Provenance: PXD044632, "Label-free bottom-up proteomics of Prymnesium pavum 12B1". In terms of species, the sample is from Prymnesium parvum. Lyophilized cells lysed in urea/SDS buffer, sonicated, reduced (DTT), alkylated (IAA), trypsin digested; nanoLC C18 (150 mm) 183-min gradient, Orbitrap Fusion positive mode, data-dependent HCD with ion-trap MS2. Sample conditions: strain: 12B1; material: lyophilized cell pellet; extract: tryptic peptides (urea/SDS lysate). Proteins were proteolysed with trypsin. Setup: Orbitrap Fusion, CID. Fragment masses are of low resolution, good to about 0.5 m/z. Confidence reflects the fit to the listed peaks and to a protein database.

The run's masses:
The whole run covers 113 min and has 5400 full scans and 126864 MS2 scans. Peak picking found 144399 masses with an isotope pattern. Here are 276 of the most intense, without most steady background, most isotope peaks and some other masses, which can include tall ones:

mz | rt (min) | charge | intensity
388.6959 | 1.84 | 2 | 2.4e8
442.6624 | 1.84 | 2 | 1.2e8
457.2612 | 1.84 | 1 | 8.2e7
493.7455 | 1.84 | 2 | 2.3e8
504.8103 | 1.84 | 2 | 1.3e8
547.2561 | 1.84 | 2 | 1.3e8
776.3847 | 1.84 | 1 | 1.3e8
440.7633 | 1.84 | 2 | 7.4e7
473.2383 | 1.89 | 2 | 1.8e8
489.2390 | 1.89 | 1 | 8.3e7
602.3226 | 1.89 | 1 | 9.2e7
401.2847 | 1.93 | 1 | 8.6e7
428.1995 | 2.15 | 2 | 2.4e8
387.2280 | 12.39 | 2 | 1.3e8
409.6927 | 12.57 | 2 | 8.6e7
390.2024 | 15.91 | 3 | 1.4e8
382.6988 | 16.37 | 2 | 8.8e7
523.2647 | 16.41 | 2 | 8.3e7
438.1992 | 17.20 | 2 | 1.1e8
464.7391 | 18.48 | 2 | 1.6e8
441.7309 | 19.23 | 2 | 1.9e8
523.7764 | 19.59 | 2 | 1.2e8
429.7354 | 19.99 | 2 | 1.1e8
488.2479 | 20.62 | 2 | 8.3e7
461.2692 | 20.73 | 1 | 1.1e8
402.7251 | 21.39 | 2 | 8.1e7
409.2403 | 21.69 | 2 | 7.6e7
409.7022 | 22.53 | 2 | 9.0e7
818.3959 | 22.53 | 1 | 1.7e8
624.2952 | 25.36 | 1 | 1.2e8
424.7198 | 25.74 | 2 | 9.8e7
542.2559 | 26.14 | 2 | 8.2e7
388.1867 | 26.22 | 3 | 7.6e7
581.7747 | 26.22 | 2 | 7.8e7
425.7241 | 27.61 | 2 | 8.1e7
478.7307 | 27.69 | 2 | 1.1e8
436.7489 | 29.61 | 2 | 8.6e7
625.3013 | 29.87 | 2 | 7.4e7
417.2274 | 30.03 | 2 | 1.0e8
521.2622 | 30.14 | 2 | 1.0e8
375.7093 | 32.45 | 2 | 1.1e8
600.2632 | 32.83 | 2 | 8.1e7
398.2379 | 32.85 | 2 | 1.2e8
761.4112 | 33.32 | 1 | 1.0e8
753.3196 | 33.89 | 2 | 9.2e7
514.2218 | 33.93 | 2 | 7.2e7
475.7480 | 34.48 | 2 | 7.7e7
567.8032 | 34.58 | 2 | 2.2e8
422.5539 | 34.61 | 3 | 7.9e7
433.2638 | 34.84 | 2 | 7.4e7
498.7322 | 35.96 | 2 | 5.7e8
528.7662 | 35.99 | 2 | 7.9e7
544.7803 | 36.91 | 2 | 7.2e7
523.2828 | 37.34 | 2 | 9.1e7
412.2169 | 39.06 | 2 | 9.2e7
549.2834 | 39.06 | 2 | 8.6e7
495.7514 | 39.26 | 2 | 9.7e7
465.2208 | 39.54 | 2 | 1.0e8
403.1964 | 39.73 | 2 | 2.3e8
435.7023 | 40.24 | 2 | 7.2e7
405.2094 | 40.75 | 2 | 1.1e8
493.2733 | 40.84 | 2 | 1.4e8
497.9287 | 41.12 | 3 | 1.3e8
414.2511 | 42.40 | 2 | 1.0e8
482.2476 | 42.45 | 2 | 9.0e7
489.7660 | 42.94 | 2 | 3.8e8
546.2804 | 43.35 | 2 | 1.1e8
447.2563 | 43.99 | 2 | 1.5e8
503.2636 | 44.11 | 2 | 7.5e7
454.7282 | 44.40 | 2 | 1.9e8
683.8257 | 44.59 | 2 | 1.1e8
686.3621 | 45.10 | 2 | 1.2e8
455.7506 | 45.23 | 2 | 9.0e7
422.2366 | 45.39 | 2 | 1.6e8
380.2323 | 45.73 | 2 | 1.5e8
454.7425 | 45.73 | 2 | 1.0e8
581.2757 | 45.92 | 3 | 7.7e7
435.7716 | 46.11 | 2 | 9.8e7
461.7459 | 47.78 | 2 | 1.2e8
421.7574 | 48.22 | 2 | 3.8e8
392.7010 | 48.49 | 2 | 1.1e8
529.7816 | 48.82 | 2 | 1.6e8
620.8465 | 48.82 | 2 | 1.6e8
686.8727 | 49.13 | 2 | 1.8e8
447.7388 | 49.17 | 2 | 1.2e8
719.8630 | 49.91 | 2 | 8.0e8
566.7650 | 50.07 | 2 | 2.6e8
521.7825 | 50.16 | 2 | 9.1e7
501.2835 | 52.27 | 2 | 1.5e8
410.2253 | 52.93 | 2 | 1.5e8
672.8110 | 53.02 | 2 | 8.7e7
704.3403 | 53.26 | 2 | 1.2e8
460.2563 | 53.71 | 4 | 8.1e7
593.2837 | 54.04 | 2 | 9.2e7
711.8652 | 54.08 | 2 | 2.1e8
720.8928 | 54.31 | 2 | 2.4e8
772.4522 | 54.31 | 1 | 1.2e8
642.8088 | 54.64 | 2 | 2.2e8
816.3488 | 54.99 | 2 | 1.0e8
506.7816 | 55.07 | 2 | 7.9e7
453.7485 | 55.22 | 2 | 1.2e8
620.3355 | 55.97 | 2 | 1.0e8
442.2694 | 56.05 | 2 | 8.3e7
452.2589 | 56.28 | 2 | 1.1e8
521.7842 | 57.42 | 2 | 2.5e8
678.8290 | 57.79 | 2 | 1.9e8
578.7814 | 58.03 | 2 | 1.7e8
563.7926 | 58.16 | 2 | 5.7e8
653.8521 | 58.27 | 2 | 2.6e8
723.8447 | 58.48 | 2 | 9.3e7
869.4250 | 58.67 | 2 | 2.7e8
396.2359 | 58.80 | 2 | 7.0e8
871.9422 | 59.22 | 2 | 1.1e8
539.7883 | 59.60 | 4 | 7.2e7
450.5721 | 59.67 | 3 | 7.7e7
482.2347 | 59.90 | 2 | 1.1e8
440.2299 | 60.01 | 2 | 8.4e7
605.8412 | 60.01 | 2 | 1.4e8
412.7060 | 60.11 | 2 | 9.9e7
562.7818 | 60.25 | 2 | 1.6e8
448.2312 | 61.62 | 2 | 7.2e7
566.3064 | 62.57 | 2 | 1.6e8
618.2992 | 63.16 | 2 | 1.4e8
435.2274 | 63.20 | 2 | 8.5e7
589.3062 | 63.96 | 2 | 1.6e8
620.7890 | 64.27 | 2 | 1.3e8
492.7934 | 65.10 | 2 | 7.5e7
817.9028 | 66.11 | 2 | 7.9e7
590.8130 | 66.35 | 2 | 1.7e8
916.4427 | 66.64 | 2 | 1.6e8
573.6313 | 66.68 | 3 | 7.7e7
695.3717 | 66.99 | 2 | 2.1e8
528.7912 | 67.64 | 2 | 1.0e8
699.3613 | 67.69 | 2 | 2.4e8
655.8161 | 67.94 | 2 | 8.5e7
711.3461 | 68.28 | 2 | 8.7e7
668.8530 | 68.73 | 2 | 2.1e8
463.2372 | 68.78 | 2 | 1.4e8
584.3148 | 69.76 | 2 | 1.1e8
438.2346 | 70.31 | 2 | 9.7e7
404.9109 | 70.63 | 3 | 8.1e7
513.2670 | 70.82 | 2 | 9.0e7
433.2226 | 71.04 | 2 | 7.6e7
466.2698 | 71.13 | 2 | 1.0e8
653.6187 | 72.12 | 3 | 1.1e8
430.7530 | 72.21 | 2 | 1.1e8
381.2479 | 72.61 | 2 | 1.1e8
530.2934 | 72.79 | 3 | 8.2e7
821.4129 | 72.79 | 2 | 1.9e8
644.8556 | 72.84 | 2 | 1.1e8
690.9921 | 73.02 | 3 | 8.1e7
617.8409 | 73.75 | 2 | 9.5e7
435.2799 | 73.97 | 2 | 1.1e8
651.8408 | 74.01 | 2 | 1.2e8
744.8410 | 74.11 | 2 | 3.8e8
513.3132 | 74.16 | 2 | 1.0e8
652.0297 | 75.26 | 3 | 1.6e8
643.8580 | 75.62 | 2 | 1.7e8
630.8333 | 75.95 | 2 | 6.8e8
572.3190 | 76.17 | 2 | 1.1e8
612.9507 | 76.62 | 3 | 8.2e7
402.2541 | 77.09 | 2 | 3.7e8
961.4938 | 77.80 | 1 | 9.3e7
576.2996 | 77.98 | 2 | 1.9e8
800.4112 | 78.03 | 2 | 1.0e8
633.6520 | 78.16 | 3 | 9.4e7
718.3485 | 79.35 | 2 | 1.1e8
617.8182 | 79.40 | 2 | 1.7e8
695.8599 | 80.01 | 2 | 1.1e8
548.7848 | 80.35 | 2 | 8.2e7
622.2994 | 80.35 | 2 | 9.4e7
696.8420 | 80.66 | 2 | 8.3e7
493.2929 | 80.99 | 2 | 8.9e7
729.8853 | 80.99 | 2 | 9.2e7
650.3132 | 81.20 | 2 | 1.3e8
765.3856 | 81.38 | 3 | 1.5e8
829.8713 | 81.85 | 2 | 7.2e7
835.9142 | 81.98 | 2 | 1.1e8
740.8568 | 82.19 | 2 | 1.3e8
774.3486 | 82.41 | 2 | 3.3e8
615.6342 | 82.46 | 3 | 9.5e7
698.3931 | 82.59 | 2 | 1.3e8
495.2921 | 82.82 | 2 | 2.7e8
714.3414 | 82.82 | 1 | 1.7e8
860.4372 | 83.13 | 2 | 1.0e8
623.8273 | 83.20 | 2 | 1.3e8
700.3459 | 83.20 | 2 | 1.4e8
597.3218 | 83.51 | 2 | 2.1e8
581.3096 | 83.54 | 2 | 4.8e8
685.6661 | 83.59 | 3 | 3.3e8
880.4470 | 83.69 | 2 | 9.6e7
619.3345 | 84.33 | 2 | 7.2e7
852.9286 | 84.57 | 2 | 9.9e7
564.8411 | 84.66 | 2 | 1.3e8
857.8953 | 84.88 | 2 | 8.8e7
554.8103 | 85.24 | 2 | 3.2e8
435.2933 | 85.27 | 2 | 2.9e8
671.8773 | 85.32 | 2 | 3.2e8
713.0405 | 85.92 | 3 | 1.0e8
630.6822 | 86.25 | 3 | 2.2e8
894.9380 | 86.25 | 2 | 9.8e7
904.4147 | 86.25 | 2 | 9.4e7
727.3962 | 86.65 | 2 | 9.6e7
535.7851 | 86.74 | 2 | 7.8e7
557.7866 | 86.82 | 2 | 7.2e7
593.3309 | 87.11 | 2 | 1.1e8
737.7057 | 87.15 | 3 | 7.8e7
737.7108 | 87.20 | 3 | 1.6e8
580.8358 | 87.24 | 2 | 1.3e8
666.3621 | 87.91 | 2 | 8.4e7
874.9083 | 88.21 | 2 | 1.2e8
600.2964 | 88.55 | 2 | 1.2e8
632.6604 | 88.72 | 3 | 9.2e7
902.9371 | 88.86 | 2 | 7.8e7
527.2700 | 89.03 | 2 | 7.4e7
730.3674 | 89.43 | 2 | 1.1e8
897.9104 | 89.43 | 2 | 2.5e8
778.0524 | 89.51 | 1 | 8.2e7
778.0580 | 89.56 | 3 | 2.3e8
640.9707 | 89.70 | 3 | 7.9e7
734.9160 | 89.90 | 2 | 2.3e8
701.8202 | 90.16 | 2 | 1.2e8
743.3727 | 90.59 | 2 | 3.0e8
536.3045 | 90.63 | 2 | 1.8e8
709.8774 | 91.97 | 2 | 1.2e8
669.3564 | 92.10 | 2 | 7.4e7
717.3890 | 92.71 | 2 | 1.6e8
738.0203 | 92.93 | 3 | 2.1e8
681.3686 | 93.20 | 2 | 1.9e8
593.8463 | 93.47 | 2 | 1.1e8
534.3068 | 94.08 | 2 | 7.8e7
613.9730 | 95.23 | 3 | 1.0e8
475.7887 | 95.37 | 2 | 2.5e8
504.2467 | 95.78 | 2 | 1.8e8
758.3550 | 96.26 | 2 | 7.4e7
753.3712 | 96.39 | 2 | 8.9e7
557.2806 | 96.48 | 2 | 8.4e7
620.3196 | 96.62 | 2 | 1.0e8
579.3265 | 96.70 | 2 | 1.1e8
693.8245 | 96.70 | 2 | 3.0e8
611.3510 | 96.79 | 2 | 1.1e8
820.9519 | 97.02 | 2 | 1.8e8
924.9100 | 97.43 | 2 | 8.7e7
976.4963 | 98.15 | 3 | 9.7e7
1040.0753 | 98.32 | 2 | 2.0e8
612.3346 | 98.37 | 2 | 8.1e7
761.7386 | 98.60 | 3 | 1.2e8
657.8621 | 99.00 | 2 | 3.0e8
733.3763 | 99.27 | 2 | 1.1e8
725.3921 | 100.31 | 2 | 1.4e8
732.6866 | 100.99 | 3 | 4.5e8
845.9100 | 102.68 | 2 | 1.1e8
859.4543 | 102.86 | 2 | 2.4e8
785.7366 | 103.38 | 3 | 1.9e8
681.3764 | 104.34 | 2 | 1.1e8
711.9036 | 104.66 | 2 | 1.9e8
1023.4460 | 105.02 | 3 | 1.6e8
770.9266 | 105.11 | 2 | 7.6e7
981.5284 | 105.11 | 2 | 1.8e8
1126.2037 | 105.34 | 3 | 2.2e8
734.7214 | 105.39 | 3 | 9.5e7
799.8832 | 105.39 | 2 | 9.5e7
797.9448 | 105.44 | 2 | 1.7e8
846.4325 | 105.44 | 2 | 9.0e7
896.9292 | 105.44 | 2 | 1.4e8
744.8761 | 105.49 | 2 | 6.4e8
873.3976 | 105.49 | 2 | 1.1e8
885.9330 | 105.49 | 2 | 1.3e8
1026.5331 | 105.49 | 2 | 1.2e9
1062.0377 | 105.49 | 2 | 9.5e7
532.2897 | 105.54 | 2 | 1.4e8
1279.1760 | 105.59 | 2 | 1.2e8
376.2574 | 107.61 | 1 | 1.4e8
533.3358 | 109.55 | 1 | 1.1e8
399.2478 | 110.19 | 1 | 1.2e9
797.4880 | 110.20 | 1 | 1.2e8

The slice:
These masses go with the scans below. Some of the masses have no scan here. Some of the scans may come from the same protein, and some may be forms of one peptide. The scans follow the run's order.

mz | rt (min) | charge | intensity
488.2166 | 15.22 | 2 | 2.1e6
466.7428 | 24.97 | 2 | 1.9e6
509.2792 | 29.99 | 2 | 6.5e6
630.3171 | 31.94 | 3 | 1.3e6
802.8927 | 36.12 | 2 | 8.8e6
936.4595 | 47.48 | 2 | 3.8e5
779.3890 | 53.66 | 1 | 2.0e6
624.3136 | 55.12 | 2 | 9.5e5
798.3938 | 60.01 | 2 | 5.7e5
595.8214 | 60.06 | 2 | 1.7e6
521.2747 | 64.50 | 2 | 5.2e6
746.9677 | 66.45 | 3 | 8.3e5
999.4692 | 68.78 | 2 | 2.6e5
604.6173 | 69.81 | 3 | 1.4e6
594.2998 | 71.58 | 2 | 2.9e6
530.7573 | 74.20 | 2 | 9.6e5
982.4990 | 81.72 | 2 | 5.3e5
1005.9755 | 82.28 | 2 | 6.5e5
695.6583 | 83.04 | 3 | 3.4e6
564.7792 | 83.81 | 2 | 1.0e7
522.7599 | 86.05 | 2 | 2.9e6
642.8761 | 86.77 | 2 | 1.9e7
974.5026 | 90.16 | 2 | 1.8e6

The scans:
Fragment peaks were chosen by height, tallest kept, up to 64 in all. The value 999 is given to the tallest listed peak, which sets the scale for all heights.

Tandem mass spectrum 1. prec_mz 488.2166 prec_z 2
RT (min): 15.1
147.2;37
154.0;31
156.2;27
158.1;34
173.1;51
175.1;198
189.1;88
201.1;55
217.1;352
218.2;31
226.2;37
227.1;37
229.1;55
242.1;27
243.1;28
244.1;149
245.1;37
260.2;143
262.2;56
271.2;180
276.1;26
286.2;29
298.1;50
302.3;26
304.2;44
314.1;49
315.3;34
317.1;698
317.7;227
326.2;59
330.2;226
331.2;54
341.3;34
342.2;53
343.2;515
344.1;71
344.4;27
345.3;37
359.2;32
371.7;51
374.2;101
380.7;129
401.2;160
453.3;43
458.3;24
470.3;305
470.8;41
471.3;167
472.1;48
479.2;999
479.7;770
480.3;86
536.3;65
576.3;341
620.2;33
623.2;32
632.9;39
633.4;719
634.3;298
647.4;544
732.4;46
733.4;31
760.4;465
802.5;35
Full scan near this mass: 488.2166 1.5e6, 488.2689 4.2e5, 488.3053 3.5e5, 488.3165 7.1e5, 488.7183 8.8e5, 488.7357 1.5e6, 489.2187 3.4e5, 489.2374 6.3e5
Interpreted peaks: 633.4 is y6, 317.1 is y6^2, 343.2 is b3, 634.3 is y6 M+1, 175.1 is y1, 244.1 is b2, 326.2 is b3-NH3, 262.2 is y2, 732.4 is y7, 226.2 is b2-H2O, 158.1 is y1-NH3
Matches:
1) QDVPGGC(+57.02)SR (0.99)

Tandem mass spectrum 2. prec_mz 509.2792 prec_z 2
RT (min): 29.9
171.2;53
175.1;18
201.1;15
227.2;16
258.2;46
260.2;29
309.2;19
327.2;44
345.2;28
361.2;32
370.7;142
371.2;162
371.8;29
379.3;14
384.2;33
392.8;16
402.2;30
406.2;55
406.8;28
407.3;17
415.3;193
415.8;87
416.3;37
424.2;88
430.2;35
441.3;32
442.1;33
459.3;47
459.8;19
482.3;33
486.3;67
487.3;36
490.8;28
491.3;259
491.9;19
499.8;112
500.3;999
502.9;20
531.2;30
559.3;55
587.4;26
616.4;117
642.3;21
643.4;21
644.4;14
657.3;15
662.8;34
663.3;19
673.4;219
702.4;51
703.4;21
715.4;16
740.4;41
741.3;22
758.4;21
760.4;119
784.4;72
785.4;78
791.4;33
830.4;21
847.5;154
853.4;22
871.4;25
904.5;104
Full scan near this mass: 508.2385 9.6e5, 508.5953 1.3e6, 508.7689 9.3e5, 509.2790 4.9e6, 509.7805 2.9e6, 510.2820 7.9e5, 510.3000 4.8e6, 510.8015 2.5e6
Interpreted peaks: 500.3 is precursor-H2O^2, 673.4 is y7, 415.3 is y9-H2O^2, 847.5 is y9, 760.4 is y8, 616.4 is y6, 904.5 is y10, 424.2 is y9^2, 559.3 is y5, 171.2 is b2, 459.3 is b6, 258.2 is b3, 327.2 is b4-H2O, 740.4 is b9-H2O, 384.2 is b5-H2O, 361.2 is y3, 441.3 is b6-H2O, 402.2 is b5, 260.2 is y2, 345.2 is b4, 871.4 is b10, 741.3 is b9-H2O M+1, 853.4 is b10-H2O, 830.4 is y9-NH3, 758.4 is b9
Matches:
1) LGSSGGPTTLK (0.99)

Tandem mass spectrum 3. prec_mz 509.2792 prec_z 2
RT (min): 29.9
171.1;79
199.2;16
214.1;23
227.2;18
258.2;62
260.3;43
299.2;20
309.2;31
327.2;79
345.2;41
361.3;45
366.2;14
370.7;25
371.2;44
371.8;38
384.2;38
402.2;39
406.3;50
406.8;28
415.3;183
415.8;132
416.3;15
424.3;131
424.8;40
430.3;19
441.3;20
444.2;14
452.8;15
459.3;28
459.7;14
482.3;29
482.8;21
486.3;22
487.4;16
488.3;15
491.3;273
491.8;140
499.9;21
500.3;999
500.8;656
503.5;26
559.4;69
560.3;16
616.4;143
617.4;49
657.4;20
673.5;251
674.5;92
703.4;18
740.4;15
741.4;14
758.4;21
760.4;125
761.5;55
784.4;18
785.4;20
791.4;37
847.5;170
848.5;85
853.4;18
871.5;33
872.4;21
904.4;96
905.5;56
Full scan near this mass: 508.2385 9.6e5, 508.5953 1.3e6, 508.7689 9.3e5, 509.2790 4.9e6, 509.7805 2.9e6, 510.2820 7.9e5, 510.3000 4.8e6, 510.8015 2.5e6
Same precursor as scan 2 and at about the same time. Shared peaks include that scan's y3, y5, y6, y7, y8, y9, y9^2 and y10.
Interpreted peaks: 500.3 is precursor-H2O^2, 673.5 is y7, 415.3 is y9-H2O^2, 847.5 is y9, 616.4 is y6, 424.3 is y9^2, 760.4 is y8, 904.4 is y10, 674.5 is y7 M+1, 848.5 is y9 M+1, 171.1 is b2, 327.2 is b4-H2O, 559.4 is y5, 258.2 is b3, 905.5 is y10 M+1, 761.5 is y8 M+1, 617.4 is y6 M+1, 361.3 is y3, 260.3 is y2, 345.2 is b4, 402.2 is b5, 384.2 is b5-H2O, 871.5 is b10, 459.3 is b6, 758.4 is b9, 872.4 is b10 M+1, 441.3 is b6-H2O, 560.3 is y5 M+1
Matches:
1) LGSSGGPTTLK (0.99)

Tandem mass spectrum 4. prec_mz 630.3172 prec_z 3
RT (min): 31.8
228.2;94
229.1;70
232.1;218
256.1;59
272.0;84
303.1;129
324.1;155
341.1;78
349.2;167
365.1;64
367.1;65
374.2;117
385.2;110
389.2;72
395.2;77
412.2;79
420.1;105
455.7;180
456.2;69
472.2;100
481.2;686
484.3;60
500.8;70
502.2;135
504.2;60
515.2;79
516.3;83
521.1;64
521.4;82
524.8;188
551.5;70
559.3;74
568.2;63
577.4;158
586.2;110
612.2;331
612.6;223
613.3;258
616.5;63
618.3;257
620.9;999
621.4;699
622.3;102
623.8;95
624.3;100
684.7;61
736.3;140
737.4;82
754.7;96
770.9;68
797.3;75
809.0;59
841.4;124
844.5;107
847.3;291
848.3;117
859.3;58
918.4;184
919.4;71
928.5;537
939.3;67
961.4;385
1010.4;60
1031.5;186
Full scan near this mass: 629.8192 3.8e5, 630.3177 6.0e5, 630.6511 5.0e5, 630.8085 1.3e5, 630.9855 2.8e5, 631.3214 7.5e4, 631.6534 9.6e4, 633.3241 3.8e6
Interpreted peaks: 481.2 is y9^2, 928.5 is b9, 961.4 is y9, 524.8 is y10^2, 455.7 is b9-H2O^2, 349.2 is y3, 577.4 is b11^2, 736.3 is y7, 841.4 is b8, 420.1 is y4, 622.3 is y6, 472.2 is y9-H2O^2, 521.4 is y5, 737.4 is y7 M+1, 559.3 is y11-H2O^2, 770.9 is b15^2, 367.1 is b3-NH3
Matches:
1) QRVEAGLSSPQNTTASSR (0.90)

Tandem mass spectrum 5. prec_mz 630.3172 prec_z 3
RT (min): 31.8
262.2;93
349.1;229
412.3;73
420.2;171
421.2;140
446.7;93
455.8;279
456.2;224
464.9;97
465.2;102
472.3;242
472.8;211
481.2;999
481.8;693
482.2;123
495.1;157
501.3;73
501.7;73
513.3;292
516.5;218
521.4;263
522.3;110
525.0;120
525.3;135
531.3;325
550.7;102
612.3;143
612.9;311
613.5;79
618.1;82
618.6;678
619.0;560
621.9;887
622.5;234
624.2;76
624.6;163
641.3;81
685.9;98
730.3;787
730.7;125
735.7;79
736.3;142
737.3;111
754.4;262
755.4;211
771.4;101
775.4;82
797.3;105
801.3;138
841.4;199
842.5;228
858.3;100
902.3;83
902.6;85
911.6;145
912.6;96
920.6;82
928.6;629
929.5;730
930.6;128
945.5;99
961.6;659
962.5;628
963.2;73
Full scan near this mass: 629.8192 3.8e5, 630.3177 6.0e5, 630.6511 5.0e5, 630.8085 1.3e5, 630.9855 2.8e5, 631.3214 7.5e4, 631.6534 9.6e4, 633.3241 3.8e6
The same precursor as scan 4 and at about the same time. Recurring here: that scan's y3, y4, y5, y6, y7, y9, y9^2 and y10^2.
Interpreted peaks: 481.2 is y9^2, 961.6 is y9, 928.6 is b9, 513.3 is b4 or b10^2, 521.4 is y5, 754.4 is b7, 622.5 is y6, 349.1 is y3, 841.4 is b8, 420.2 is y4, 736.3 is y7, 525.0 is y10^2, 522.3 is y5 M+1, 858.3 is b17^2, 464.9 is b9^2, 262.2 is y2, 641.3 is b6, 735.7 is b14^2
Matches:
1) QRVEAGLSSPQNTTASSR (0.99)

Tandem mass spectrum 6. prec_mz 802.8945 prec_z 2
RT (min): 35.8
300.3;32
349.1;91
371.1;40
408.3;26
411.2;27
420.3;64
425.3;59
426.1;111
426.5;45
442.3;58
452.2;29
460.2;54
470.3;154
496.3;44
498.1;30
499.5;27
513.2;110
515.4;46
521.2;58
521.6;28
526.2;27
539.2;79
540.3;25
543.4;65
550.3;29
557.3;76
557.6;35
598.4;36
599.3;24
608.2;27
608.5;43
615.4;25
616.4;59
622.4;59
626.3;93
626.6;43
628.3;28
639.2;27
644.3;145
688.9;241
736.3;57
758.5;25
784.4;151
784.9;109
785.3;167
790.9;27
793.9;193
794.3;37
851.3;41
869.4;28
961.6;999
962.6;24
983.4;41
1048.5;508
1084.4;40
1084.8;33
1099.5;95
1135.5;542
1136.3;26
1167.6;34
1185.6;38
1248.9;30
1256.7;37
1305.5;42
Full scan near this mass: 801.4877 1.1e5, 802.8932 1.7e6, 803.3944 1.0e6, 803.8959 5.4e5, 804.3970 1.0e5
Against scan 4, the neutral mass is about 284.16 Da lighter. Recurring here: that scan's y3, y4, y5, y6, y7 and y9. Moved by the same mass: scan 4's b8 to 557.3 (b6 here), b9 to 644.3 (b7 here).
Interpreted peaks: 961.6 is y9, 1135.5 is y11, 1048.5 is y10, 688.9 is y14^2, 793.9 is precursor-H2O^2, 470.3 is b5, 644.3 is b7, 626.3 is b7-H2O, 349.1 is y3, 539.2 is b6-H2O, 557.3 is b6, 420.3 is y4, 616.4 is a7, 622.4 is y6, 521.2 is y5, 442.3 is a5, 736.3 is y7, 983.4 is b10, 1185.6 is b12, 1256.7 is b13, 1167.6 is b12-H2O, 300.3 is b3, 869.4 is b9, 540.3 is b6-H2O M+1, 962.6 is y9 M+1
Matches:
1) VEAGLSSPQNTTASSR (0.99)

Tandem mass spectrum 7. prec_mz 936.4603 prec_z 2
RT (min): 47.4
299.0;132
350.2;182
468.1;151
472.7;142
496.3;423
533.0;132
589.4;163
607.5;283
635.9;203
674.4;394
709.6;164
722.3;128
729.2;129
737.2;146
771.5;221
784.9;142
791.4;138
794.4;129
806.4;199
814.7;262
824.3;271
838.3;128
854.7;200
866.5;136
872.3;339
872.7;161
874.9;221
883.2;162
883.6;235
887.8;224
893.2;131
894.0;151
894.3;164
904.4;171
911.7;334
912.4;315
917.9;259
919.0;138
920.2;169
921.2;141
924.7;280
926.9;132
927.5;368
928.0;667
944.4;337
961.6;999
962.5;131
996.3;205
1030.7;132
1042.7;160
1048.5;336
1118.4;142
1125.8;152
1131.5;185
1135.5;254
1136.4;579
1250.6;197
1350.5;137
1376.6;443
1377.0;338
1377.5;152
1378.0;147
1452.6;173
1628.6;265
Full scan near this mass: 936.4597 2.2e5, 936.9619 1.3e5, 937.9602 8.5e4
Relative to scan 4, this peptide measures about 17.02 Da lighter. Shared peaks include that scan's y9. Shifted by that mass: that scan's b8 to 824.3, b9 to 911.7.
Interpreted peaks: 961.6 is y9, 1136.4 is b11, 1376.6 is y14, 496.3 is b4, 927.5 is precursor-H2O^2, 944.4 is y9-NH3, 1048.5 is y10, 911.7 is b9, 607.5 is b6-NH3, 824.3 is b8, 1135.5 is y11, 806.4 is b8-H2O, 1250.6 is b12, 350.2 is b3-NH3, 1452.6 is b14, 894.3 is b9-NH3, 468.1 is a4, 737.2 is b7, 1118.4 is b11-H2O or y11-NH3, 962.5 is y9 M+1
Matches:
1) (-17.03)-QRVEAGLSSPQNTTASSR (0.90)

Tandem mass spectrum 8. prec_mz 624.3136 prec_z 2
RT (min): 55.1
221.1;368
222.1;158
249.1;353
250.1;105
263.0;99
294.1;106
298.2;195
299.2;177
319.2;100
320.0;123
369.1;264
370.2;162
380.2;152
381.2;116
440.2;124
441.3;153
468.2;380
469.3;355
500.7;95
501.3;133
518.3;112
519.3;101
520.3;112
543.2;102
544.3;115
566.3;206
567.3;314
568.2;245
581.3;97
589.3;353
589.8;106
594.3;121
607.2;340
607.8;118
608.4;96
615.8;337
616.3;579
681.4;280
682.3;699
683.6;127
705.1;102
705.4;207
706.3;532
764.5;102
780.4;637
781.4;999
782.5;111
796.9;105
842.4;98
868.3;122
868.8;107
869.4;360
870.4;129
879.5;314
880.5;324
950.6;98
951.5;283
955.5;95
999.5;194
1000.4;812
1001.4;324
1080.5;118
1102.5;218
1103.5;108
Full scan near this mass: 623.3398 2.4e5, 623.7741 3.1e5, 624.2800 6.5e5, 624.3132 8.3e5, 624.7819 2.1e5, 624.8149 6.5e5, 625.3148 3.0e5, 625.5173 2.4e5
Interpreted peaks: 682.3 is b7, 780.4 is y7, 616.3 is precursor-NH3^2, 468.2 is b5, 589.3 is y11^2, 879.5 is y8, 567.3 is b6, 681.4 is y6, 369.1 is b4, 566.3 is y5, 298.2 is b3, 440.2 is y8^2 or a5, 950.6 is y9
Matches:
1) APEAVVDSNFAK (0.99)

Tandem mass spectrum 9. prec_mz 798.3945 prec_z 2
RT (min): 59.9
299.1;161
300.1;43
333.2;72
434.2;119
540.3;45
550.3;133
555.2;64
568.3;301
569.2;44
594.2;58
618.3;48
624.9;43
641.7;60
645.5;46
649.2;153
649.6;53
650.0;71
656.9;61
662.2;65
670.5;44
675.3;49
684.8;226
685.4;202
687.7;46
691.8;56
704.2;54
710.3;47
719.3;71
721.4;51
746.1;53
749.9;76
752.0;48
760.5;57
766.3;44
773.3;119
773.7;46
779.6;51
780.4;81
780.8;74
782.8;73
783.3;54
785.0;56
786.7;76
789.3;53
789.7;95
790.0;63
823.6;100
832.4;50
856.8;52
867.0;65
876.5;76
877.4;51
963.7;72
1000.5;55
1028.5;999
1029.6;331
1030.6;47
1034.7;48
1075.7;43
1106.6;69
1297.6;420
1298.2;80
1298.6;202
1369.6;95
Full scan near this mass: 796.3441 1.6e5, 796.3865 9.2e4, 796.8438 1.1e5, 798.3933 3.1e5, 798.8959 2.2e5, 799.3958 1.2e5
Interpreted peaks: 1028.5 is y10, 1297.6 is y13, 1029.6 is y10 M+1, 568.3 is b6, 684.8 is y14^2, 299.1 is b3, 649.2 is y13^2, 550.3 is b6-H2O, 773.3 is y7, 823.6 is b9, 789.7 is precursor-H2O^2, 333.2 is y3, 540.3 is a6, 569.2 is b6 M+1
Matches:
1) VQAPTAPSAPDDLEGK (0.90)

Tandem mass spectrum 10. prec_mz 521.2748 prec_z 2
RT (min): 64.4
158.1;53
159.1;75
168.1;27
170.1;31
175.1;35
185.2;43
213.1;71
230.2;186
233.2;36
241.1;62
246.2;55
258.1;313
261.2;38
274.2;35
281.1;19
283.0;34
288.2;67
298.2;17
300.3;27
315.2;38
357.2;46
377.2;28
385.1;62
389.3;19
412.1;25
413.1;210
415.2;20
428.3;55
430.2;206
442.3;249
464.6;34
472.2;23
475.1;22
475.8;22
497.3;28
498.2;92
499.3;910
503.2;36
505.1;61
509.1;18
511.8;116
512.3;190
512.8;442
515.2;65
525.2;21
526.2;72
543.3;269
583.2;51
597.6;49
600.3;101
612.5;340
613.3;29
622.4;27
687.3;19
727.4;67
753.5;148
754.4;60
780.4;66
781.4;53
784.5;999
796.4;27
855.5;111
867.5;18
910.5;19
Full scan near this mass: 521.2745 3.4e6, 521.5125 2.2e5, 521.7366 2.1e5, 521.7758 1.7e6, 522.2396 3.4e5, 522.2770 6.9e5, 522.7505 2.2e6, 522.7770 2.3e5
Interpreted peaks: 784.5 is y8, 499.3 is y5, 612.5 is y6, 258.1 is b2, 543.3 is b5, 442.3 is y4, 413.1 is b4-NH3, 430.2 is b4, 512.3 is precursor-H2O^2, 230.2 is a2, 855.5 is y9, 600.3 is b6, 727.4 is y7, 246.2 is y2, 428.3 is y9^2, 158.1 is y1-NH3, 315.2 is b3, 175.1 is y1, 613.3 is y6 M+1, 796.4 is b8, 412.1 is b4-H2O, 525.2 is b5-H2O, 867.5 is b9
Matches:
1) WAGDLGPVAR (0.99)

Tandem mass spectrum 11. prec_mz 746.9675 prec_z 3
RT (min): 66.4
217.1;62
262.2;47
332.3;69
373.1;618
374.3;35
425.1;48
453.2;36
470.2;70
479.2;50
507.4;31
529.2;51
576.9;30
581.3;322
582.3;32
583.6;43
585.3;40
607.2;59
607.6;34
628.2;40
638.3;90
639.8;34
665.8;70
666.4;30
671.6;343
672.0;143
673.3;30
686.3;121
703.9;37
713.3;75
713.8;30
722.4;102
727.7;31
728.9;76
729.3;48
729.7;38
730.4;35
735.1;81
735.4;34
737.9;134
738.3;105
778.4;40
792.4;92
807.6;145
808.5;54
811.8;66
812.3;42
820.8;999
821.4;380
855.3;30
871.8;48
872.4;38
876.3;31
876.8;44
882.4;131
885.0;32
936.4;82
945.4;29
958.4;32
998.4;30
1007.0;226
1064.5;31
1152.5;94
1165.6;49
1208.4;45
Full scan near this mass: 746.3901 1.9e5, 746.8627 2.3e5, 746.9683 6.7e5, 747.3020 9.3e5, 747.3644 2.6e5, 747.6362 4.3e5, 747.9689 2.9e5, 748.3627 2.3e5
Interpreted peaks: 820.8 is y15^2, 671.6 is y18^3, 581.3 is b5-H2O, 1007.0 is y18^2, 882.4 is y8, 722.4 is y7, 792.4 is y14^2, 638.3 is b6-H2O, 713.3 is y12^2, 332.3 is y3, 607.2 is y6, 479.2 is y4, 453.2 is b4-H2O, 885.0 is y16^2, 958.4 is y17^2
Matches:
1) EPPFQGSAHC(+57.02)DMC(+57.02)DGAFGQK (0.99)

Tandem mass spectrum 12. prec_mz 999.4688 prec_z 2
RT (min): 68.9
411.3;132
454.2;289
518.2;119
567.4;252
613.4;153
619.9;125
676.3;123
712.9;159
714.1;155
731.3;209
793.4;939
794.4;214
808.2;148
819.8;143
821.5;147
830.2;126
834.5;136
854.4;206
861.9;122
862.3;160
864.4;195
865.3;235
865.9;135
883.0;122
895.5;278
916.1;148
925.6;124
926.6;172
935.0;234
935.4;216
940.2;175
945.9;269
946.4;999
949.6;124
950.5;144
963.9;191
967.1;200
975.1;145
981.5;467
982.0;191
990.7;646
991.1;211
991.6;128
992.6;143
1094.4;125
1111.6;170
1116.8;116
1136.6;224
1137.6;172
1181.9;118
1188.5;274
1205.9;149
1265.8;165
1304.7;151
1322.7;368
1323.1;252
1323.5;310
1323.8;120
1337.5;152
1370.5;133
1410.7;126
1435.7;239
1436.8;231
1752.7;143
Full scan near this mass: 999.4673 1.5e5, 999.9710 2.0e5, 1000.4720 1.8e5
Interpreted peaks: 793.4 is y7, 990.7 is precursor-H2O^2, 1322.7 is y13, 454.2 is y4, 1188.5 is b12-NH3, 567.4 is y5, 1435.7 is y14, 935.0 is y18^2, 1436.8 is y14 M+1, 1136.6 is y11, 935.4 is y9, 794.4 is y7 M+1, 864.4 is y8, 1137.6 is y11 M+1, 862.3 is b8, 1752.7 is b17, 676.3 is b6
Matches:
1) EAC(+57.02)AMLGESNAAPELHAVK (0.99)

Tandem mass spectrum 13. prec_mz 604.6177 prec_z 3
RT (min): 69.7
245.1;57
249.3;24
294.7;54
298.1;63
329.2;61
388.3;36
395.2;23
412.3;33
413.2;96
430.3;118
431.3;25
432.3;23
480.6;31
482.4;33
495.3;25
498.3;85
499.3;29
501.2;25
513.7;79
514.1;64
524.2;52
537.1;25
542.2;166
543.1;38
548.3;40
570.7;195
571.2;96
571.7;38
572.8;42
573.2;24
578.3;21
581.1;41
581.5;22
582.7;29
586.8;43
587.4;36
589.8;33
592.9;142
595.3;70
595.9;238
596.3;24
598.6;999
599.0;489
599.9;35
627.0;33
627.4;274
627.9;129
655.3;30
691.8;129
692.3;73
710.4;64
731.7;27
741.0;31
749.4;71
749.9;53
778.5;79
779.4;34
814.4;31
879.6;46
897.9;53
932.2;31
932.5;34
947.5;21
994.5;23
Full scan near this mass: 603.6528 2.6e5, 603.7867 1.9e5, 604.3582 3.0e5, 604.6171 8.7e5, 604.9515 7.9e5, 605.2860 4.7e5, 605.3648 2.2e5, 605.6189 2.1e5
Interpreted peaks: 598.6 is precursor-H2O^3, 627.4 is y10^2, 570.7 is y9^2, 542.2 is b5-NH3, 691.8 is y11^2, 430.3 is b4, 413.2 is b4-NH3, 749.4 is y12^2, 543.1 is b5-NH3 M+1, 388.3 is y3, 431.3 is b4 M+1, 501.2 is y4
Matches:
1) QGEDELNYC(+57.02)DSLLKK (0.99)

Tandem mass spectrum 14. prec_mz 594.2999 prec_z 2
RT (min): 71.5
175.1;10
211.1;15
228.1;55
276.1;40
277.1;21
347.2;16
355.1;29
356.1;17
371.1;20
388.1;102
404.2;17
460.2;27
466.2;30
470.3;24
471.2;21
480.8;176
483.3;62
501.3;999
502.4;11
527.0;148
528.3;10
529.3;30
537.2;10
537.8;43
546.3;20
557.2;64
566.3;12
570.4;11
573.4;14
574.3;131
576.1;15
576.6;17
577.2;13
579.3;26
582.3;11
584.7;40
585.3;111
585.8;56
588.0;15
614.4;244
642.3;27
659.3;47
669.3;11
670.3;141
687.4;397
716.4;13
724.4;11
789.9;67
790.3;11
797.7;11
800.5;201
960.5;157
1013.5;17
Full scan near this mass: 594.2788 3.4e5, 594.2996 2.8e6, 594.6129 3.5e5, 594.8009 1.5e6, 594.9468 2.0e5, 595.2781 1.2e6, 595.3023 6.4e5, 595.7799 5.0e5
Interpreted peaks: 501.3 is y4, 687.4 is b5, 614.4 is y5, 800.5 is y6, 480.8 is y7^2, 960.5 is y7, 670.3 is b5-NH3, 574.3 is b4, 585.3 is precursor-H2O^2, 388.1 is b3, 557.2 is b4-NH3, 483.3 is y4-H2O, 228.1 is b2, 659.3 is a5, 537.8 is y8^2, 371.1 is b3-NH3, 546.3 is a4, 1013.5 is b8, 404.2 is y3, 502.4 is y4 M+1, 175.1 is y1
Matches:
1) LNC(+57.02)WLPTQR (0.99)

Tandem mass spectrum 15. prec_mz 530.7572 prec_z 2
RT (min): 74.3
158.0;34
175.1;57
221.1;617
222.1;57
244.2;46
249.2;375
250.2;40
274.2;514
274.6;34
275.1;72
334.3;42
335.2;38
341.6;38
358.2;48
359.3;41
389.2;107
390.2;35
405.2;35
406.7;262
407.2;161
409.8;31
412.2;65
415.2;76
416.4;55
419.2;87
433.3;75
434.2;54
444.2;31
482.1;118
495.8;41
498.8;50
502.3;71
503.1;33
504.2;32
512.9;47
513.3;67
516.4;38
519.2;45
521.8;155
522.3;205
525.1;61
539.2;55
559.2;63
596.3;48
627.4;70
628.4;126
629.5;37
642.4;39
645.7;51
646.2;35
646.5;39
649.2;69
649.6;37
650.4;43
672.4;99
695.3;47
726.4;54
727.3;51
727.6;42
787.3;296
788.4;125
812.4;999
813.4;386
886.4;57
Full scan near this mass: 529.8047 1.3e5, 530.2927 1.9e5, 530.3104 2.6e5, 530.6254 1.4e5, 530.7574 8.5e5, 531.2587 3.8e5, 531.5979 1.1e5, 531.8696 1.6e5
Interpreted peaks: 812.4 is y6, 221.1 is a2, 274.2 is y2, 813.4 is y6 M+1, 249.2 is b2, 787.3 is b6, 406.7 is y6^2, 521.8 is precursor-H2O^2, 788.4 is b6 M+1, 389.2 is y3, 672.4 is b5, 502.3 is y4, 412.2 is b3, 559.2 is b4, 175.1 is y1, 886.4 is b7, 390.2 is y3 M+1
Matches:
1) TFYM(+15.99)IDVR (0.99)

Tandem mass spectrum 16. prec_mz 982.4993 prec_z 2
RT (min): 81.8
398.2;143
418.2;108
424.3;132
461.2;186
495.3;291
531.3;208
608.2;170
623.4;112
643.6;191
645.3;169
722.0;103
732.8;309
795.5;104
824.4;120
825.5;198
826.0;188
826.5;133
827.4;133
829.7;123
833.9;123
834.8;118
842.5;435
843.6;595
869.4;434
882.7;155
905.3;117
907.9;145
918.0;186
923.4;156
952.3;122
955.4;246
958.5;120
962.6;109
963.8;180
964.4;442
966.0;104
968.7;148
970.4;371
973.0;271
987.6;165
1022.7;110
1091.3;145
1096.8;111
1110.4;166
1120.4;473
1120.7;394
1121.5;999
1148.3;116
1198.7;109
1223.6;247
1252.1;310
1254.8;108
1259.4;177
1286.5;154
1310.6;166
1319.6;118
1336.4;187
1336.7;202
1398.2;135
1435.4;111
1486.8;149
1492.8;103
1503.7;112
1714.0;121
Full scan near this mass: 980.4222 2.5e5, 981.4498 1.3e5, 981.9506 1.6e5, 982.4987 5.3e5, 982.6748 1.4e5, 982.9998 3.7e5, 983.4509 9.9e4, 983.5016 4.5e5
Interpreted peaks: 869.4 is y17^2, 1336.7 is y12, 826.0 is y16^2, 461.2 is y4, 645.3 is y6, 987.6 is y9, 1486.8 is b15-NH3, 1319.6 is b13, 1503.7 is b15, 1435.4 is y13
Matches:
1) LLSSGAVM(+15.99)SDDNLALQVSK (0.90)

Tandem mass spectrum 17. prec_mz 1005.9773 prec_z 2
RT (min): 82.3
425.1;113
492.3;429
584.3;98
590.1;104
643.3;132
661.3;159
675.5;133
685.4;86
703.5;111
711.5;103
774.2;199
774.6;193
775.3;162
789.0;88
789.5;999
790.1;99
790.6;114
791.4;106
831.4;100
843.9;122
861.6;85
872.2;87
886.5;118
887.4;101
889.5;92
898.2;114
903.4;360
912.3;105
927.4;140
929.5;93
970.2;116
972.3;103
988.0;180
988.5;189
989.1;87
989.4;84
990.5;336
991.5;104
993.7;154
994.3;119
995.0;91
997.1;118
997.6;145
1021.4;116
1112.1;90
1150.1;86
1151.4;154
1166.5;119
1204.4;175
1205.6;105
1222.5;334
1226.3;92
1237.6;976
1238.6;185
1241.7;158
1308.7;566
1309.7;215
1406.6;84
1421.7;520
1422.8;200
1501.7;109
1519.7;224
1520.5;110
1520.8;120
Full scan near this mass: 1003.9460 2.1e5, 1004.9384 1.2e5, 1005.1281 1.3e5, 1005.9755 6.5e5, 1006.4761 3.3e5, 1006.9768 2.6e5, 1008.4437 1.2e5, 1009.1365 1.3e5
Interpreted peaks: 789.5 is y7, 1237.6 is y11, 1308.7 is y12, 1421.7 is y13, 492.3 is y4, 903.4 is y8, 990.5 is y9, 1222.5 is b11, 1519.7 is b14, 1309.7 is y12 M+1, 1422.8 is y13 M+1, 774.2 is b7, 1238.6 is y11 M+1, 1204.4 is b11-H2O, 997.1 is precursor-H2O^2, 1021.4 is b9, 703.5 is b6, 1501.7 is b14-H2O, 1205.6 is b11-H2O M+1, 991.5 is y9 M+1, 711.5 is y13^2, 685.4 is b6-H2O, 1406.6 is b13
Matches:
1) MESEILASC(+57.02)SNPSIM(+15.99)VVK (0.99)

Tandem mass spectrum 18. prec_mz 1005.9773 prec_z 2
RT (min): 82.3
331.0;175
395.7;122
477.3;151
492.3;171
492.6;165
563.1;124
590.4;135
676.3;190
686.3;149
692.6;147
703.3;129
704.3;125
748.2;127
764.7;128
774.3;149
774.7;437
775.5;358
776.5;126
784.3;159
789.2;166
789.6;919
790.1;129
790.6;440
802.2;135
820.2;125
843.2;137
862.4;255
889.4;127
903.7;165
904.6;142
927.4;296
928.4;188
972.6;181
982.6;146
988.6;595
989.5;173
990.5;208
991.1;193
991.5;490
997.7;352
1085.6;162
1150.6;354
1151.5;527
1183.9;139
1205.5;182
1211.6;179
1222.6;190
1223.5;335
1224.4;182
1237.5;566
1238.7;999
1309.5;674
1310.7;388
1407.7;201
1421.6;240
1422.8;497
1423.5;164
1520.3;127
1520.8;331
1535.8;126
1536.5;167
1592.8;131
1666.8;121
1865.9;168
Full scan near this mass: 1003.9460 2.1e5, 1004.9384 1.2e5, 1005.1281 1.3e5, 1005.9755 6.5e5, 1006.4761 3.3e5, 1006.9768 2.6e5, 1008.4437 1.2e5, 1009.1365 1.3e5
Same precursor as scan 17 and at about the same time. The peaks in common include that scan's b7, b11, y4, y7, y8, y9, y11 and y13.
Interpreted peaks: 789.6 is y7, 1237.5 is y11, 1150.6 is y10, 1421.6 is y13, 990.5 is y9, 1222.6 is b11, 1205.5 is b11-NH3, 972.6 is y9-H2O, 492.3 is y4, 903.7 is y8, 477.3 is b4, 774.3 is b7, 692.6 is y6, 843.2 is b8-H2O, 590.4 is b5, 703.3 is b6, 1666.8 is b15
Matches:
1) MESEILASC(+57.02)SNPSIM(+15.99)VVK (0.99)

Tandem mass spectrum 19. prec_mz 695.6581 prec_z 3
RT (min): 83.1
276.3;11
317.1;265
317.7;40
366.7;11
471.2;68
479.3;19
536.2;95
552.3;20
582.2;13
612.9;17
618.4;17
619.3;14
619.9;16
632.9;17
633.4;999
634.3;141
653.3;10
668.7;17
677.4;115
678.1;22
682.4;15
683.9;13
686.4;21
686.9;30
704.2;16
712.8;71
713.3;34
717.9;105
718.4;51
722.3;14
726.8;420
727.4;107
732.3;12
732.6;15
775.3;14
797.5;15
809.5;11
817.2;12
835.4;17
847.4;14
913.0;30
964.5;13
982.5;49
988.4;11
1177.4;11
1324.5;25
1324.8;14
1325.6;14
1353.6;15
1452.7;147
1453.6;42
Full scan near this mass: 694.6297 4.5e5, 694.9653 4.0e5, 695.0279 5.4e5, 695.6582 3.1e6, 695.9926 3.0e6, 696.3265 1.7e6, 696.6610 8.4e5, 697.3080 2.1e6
Relative to scan 1, the neutral mass is about 1109.53 Da heavier. The peaks in common include scan 1's y6 and y6^2. Shifted by that mass: that scan's b3 to 1452.7 (b13 here).
Interpreted peaks: 633.4 is y6, 726.8 is b13^2, 317.1 is y6^2, 1452.7 is b13, 634.3 is y6 M+1, 677.4 is b12^2, 717.9 is b13-H2O^2, 536.2 is y5, 982.5 is b9, 1453.6 is b13 M+1
Matches:
1) AGSFETELFKQDVPGGC(+57.02)SR (0.99)

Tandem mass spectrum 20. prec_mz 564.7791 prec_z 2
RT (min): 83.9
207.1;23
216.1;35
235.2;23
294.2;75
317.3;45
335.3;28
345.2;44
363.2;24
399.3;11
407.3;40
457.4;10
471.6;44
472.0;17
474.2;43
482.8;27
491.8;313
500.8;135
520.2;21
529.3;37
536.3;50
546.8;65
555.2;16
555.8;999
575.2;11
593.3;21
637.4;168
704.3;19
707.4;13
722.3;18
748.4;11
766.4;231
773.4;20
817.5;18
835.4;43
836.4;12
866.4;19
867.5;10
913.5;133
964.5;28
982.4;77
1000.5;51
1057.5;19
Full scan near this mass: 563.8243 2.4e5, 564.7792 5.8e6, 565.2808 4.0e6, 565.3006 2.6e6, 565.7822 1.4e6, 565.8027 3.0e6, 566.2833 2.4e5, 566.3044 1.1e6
Interpreted peaks: 555.8 is precursor-H2O^2, 491.8 is y8-H2O^2, 766.4 is y6, 637.4 is y5, 500.8 is y8^2, 913.5 is y7, 982.4 is b9, 294.2 is y2, 1000.5 is y8, 536.3 is y4, 345.2 is b4-H2O, 474.2 is b5-H2O, 835.4 is b8, 407.3 is y3, 529.3 is y9^2, 216.1 is b3, 335.3 is a4, 964.5 is b9-H2O, 363.2 is b4, 520.2 is y9-H2O^2, 593.3 is b6, 704.3 is b7-H2O, 722.3 is b7, 836.4 is b8 M+1, 748.4 is y6-H2O
Matches:
1) AGSFETELFK (0.99)

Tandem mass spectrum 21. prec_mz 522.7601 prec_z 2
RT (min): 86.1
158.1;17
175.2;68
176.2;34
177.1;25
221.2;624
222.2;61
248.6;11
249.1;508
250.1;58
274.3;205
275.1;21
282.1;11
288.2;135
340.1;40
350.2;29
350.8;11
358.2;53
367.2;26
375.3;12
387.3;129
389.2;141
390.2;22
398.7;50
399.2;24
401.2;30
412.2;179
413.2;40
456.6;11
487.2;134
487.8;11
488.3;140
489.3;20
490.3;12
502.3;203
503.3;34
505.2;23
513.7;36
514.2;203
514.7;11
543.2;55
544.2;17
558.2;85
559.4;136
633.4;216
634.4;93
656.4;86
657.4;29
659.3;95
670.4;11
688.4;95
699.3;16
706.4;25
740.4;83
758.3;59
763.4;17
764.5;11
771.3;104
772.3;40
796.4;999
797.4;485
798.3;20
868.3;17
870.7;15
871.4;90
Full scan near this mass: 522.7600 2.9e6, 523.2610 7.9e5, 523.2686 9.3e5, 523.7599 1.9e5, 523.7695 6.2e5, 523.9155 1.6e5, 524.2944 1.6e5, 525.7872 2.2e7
Compared with scan 15, the neutral mass is about 15.99 Da lighter. Recurring here: scan 15's b2, b3, y1, y2, y3 and y4. Shifted by that mass, divided by the ion's charge: scan 15's b4 to 543.2, b5 to 656.4, b6 to 771.3, y6 to 796.4, y6^2 to 398.7.
Interpreted peaks: 796.4 is y6, 221.2 is a2, 249.1 is b2, 797.4 is y6 M+1, 633.4 is y5, 274.3 is y2, 502.3 is y4, 412.2 is b3, 389.2 is y3, 771.3 is b6, 634.4 is y5 M+1, 656.4 is b5, 175.2 is y1, 543.2 is b4, 398.7 is y6^2, 413.2 is b3 M+1, 772.3 is b6 M+1, 503.3 is y4 M+1, 657.4 is b5 M+1, 390.2 is y3 M+1, 544.2 is b4 M+1
Matches:
1) TFYMIDVR (0.99)

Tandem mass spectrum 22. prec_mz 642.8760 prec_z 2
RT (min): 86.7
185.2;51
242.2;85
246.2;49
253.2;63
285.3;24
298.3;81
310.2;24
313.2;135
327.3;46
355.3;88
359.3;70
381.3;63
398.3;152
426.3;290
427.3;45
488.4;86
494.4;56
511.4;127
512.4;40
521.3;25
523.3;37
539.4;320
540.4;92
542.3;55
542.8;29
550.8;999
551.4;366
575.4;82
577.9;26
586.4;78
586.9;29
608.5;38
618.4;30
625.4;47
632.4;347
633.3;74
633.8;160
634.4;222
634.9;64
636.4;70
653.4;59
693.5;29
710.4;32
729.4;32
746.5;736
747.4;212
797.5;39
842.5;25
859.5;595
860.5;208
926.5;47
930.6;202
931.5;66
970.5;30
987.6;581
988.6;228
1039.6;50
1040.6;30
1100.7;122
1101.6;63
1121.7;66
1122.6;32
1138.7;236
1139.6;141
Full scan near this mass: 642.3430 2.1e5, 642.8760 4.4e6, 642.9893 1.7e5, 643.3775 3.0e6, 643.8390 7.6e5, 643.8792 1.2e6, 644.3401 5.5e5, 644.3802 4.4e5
Interpreted peaks: 550.8 is y11^2, 746.5 is y7, 859.5 is y8, 987.6 is y10, 632.4 is y6, 539.4 is b6, 426.3 is b5, 1138.7 is b12, 988.6 is y10 M+1, 747.4 is y7 M+1, 860.5 is y8 M+1, 930.6 is y9, 633.8 is precursor-H2O^2, 398.3 is a5, 1139.6 is b12 M+1, 511.4 is a6, 1100.7 is y11, 540.4 is b6 M+1, 355.3 is b4, 488.4 is y4, 575.4 is y5, 298.3 is b3, 586.4 is y12^2, 633.3 is y6 M+1, 636.4 is b7-NH3, 359.3 is y3, 1121.7 is b12-NH3, 931.5 is y9 M+1, 1101.6 is y11 M+1, 653.4 is b7, 494.4 is y10^2, 185.2 is b2, 1039.6 is b11, 246.2 is y2, 926.5 is b10, 625.4 is a7, 327.3 is a4, 427.3 is b5 M+1, 797.5 is b9, 710.4 is b8, 729.4 is y7-NH3, 1122.6 is b12-NH3 M+1, 1040.6 is b11 M+1, 970.5 is y10-NH3, 693.5 is b8-NH3, 842.5 is y8-NH3, 521.3 is b6-H2O
Matches:
1) LALGALNGSELVK (0.99)

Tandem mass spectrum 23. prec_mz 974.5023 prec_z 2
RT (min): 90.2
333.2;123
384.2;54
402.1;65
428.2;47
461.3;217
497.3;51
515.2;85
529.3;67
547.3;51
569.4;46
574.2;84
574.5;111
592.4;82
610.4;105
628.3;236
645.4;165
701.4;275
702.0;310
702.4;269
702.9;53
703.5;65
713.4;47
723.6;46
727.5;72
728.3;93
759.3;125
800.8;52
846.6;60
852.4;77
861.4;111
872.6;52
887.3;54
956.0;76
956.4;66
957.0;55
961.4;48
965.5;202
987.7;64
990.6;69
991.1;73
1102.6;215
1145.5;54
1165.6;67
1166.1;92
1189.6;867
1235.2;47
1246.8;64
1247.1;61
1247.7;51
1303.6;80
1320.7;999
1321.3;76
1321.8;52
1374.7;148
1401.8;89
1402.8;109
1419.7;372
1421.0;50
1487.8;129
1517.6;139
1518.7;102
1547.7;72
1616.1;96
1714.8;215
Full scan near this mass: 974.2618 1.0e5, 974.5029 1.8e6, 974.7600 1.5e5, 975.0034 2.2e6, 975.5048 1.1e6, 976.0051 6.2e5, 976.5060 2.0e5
Compared with scan 16, this peptide measures about 15.99 Da lighter. Shared peaks include that scan's y4 and y6. Shifted by that mass, divided by the ion's charge: that scan's b15 to 1487.8, y12 to 1320.7, y13 to 1419.7, y17^2 to 861.4.
Interpreted peaks: 1320.7 is y12, 1189.6 is y11, 1419.7 is y13, 701.4 is y13-H2O^2, 628.3 is b7, 461.3 is y4, 1102.6 is y10, 1714.8 is b17, 965.5 is precursor-H2O^2, 645.4 is y6, 1374.7 is b14, 1487.8 is b15, 759.3 is b8, 333.2 is y3, 861.4 is y17^2, 574.5 is y5, 1402.8 is y13-NH3, 610.4 is b7-H2O, 852.4 is y17-H2O^2, 1547.7 is y15, 529.3 is b6, 846.6 is b9, 384.2 is b4-NH3, 872.6 is y8, 961.4 is b10
Matches:
1) LLSSGAVMSDDNLALQVSK (0.99)

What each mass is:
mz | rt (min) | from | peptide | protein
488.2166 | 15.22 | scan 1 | QDVPGGC(+57.02)SR | a variant or close relative of Crinkler (CRN) family protein (A0AB34IUX1)
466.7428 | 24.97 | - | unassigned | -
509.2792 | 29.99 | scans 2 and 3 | LGSSGGPTTLK | a variant or close relative of Crinkler (CRN) family protein (A0AB34IUX1)
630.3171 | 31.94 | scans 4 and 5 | QRVEAGLSSPQNTTASSR | a variant or close relative of Crinkler (CRN) family protein (A0AB34IUX1)
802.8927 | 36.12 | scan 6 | VEAGLSSPQNTTASSR | a variant or close relative of Crinkler (CRN) family protein (A0AB34IUX1)
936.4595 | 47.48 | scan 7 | (-17.03)-QRVEAGLSSPQNTTASSR | a variant or close relative of Crinkler (CRN) family protein (A0AB34IUX1)
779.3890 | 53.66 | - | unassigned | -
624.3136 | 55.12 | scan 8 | APEAVVDSNFAK | Cilia- and flagella-associated protein 70 (A0AB34IC91)
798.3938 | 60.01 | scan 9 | VQAPTAPSAPDDLEGK | Cilia- and flagella-associated protein 70 (A0AB34IC91)
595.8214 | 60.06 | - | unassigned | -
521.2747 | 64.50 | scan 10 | WAGDLGPVAR | a variant or close relative of Crinkler (CRN) family protein (A0AB34IUX1)
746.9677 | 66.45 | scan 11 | EPPFQGSAHC(+57.02)DMC(+57.02)DGAFGQK | a variant or close relative of Crinkler (CRN) family protein (A0AB34IUX1)
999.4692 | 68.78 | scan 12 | EAC(+57.02)AMLGESNAAPELHAVK | a variant or close relative of Crinkler (CRN) family protein (A0AB34IUX1)
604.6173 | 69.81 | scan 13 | QGEDELNYC(+57.02)DSLLKK | a variant or close relative of Crinkler (CRN) family protein (A0AB34IUX1)
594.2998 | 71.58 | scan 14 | LNC(+57.02)WLPTQR | a variant or close relative of Crinkler (CRN) family protein (A0AB34IUX1)
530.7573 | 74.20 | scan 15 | TFYM(+15.99)IDVR | a variant or close relative of Crinkler (CRN) family protein (A0AB34IUX1)
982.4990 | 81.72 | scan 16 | LLSSGAVM(+15.99)SDDNLALQVSK | Uncharacterized protein (A0AB34IGW4)
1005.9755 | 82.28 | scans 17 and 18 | MESEILASC(+57.02)SNPSIM(+15.99)VVK | Uncharacterized protein (A0AB34IGW4)
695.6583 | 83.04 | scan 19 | AGSFETELFKQDVPGGC(+57.02)SR | a variant or close relative of Crinkler (CRN) family protein (A0AB34IUX1)
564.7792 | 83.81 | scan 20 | AGSFETELFK | a variant or close relative of Crinkler (CRN) family protein (A0AB34IUX1)
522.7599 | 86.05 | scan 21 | TFYMIDVR | a variant or close relative of Crinkler (CRN) family protein (A0AB34IUX1)
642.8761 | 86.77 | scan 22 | LALGALNGSELVK | a variant or close relative of Crinkler (CRN) family protein (A0AB34IUX1)
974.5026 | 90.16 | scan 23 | LLSSGAVMSDDNLALQVSK | Uncharacterized protein (A0AB34IGW4)

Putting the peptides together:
- Scans 1, 2, 3, 4, 5, 6, 7, 10, 11, 12, 13, 14, 15, 19, 20, 21 and 22: 13 peptides of Crinkler (CRN) family protein (AB1Y20_007406, A0AB34IUX1) or of its close relatives.
- Scans 8 and 9: 2 peptides of Cilia- and flagella-associated protein 70 (AB1Y20_016234, A0AB34IC91). These scans cover residues 288-299 and 532-547 of its 981 residues.
- Scans 16, 17, 18 and 23: 2 peptides of Uncharacterized protein (AB1Y20_014066, A0AB34IGW4). These scans cover residues 85-103 and 257-274 of its 303 residues.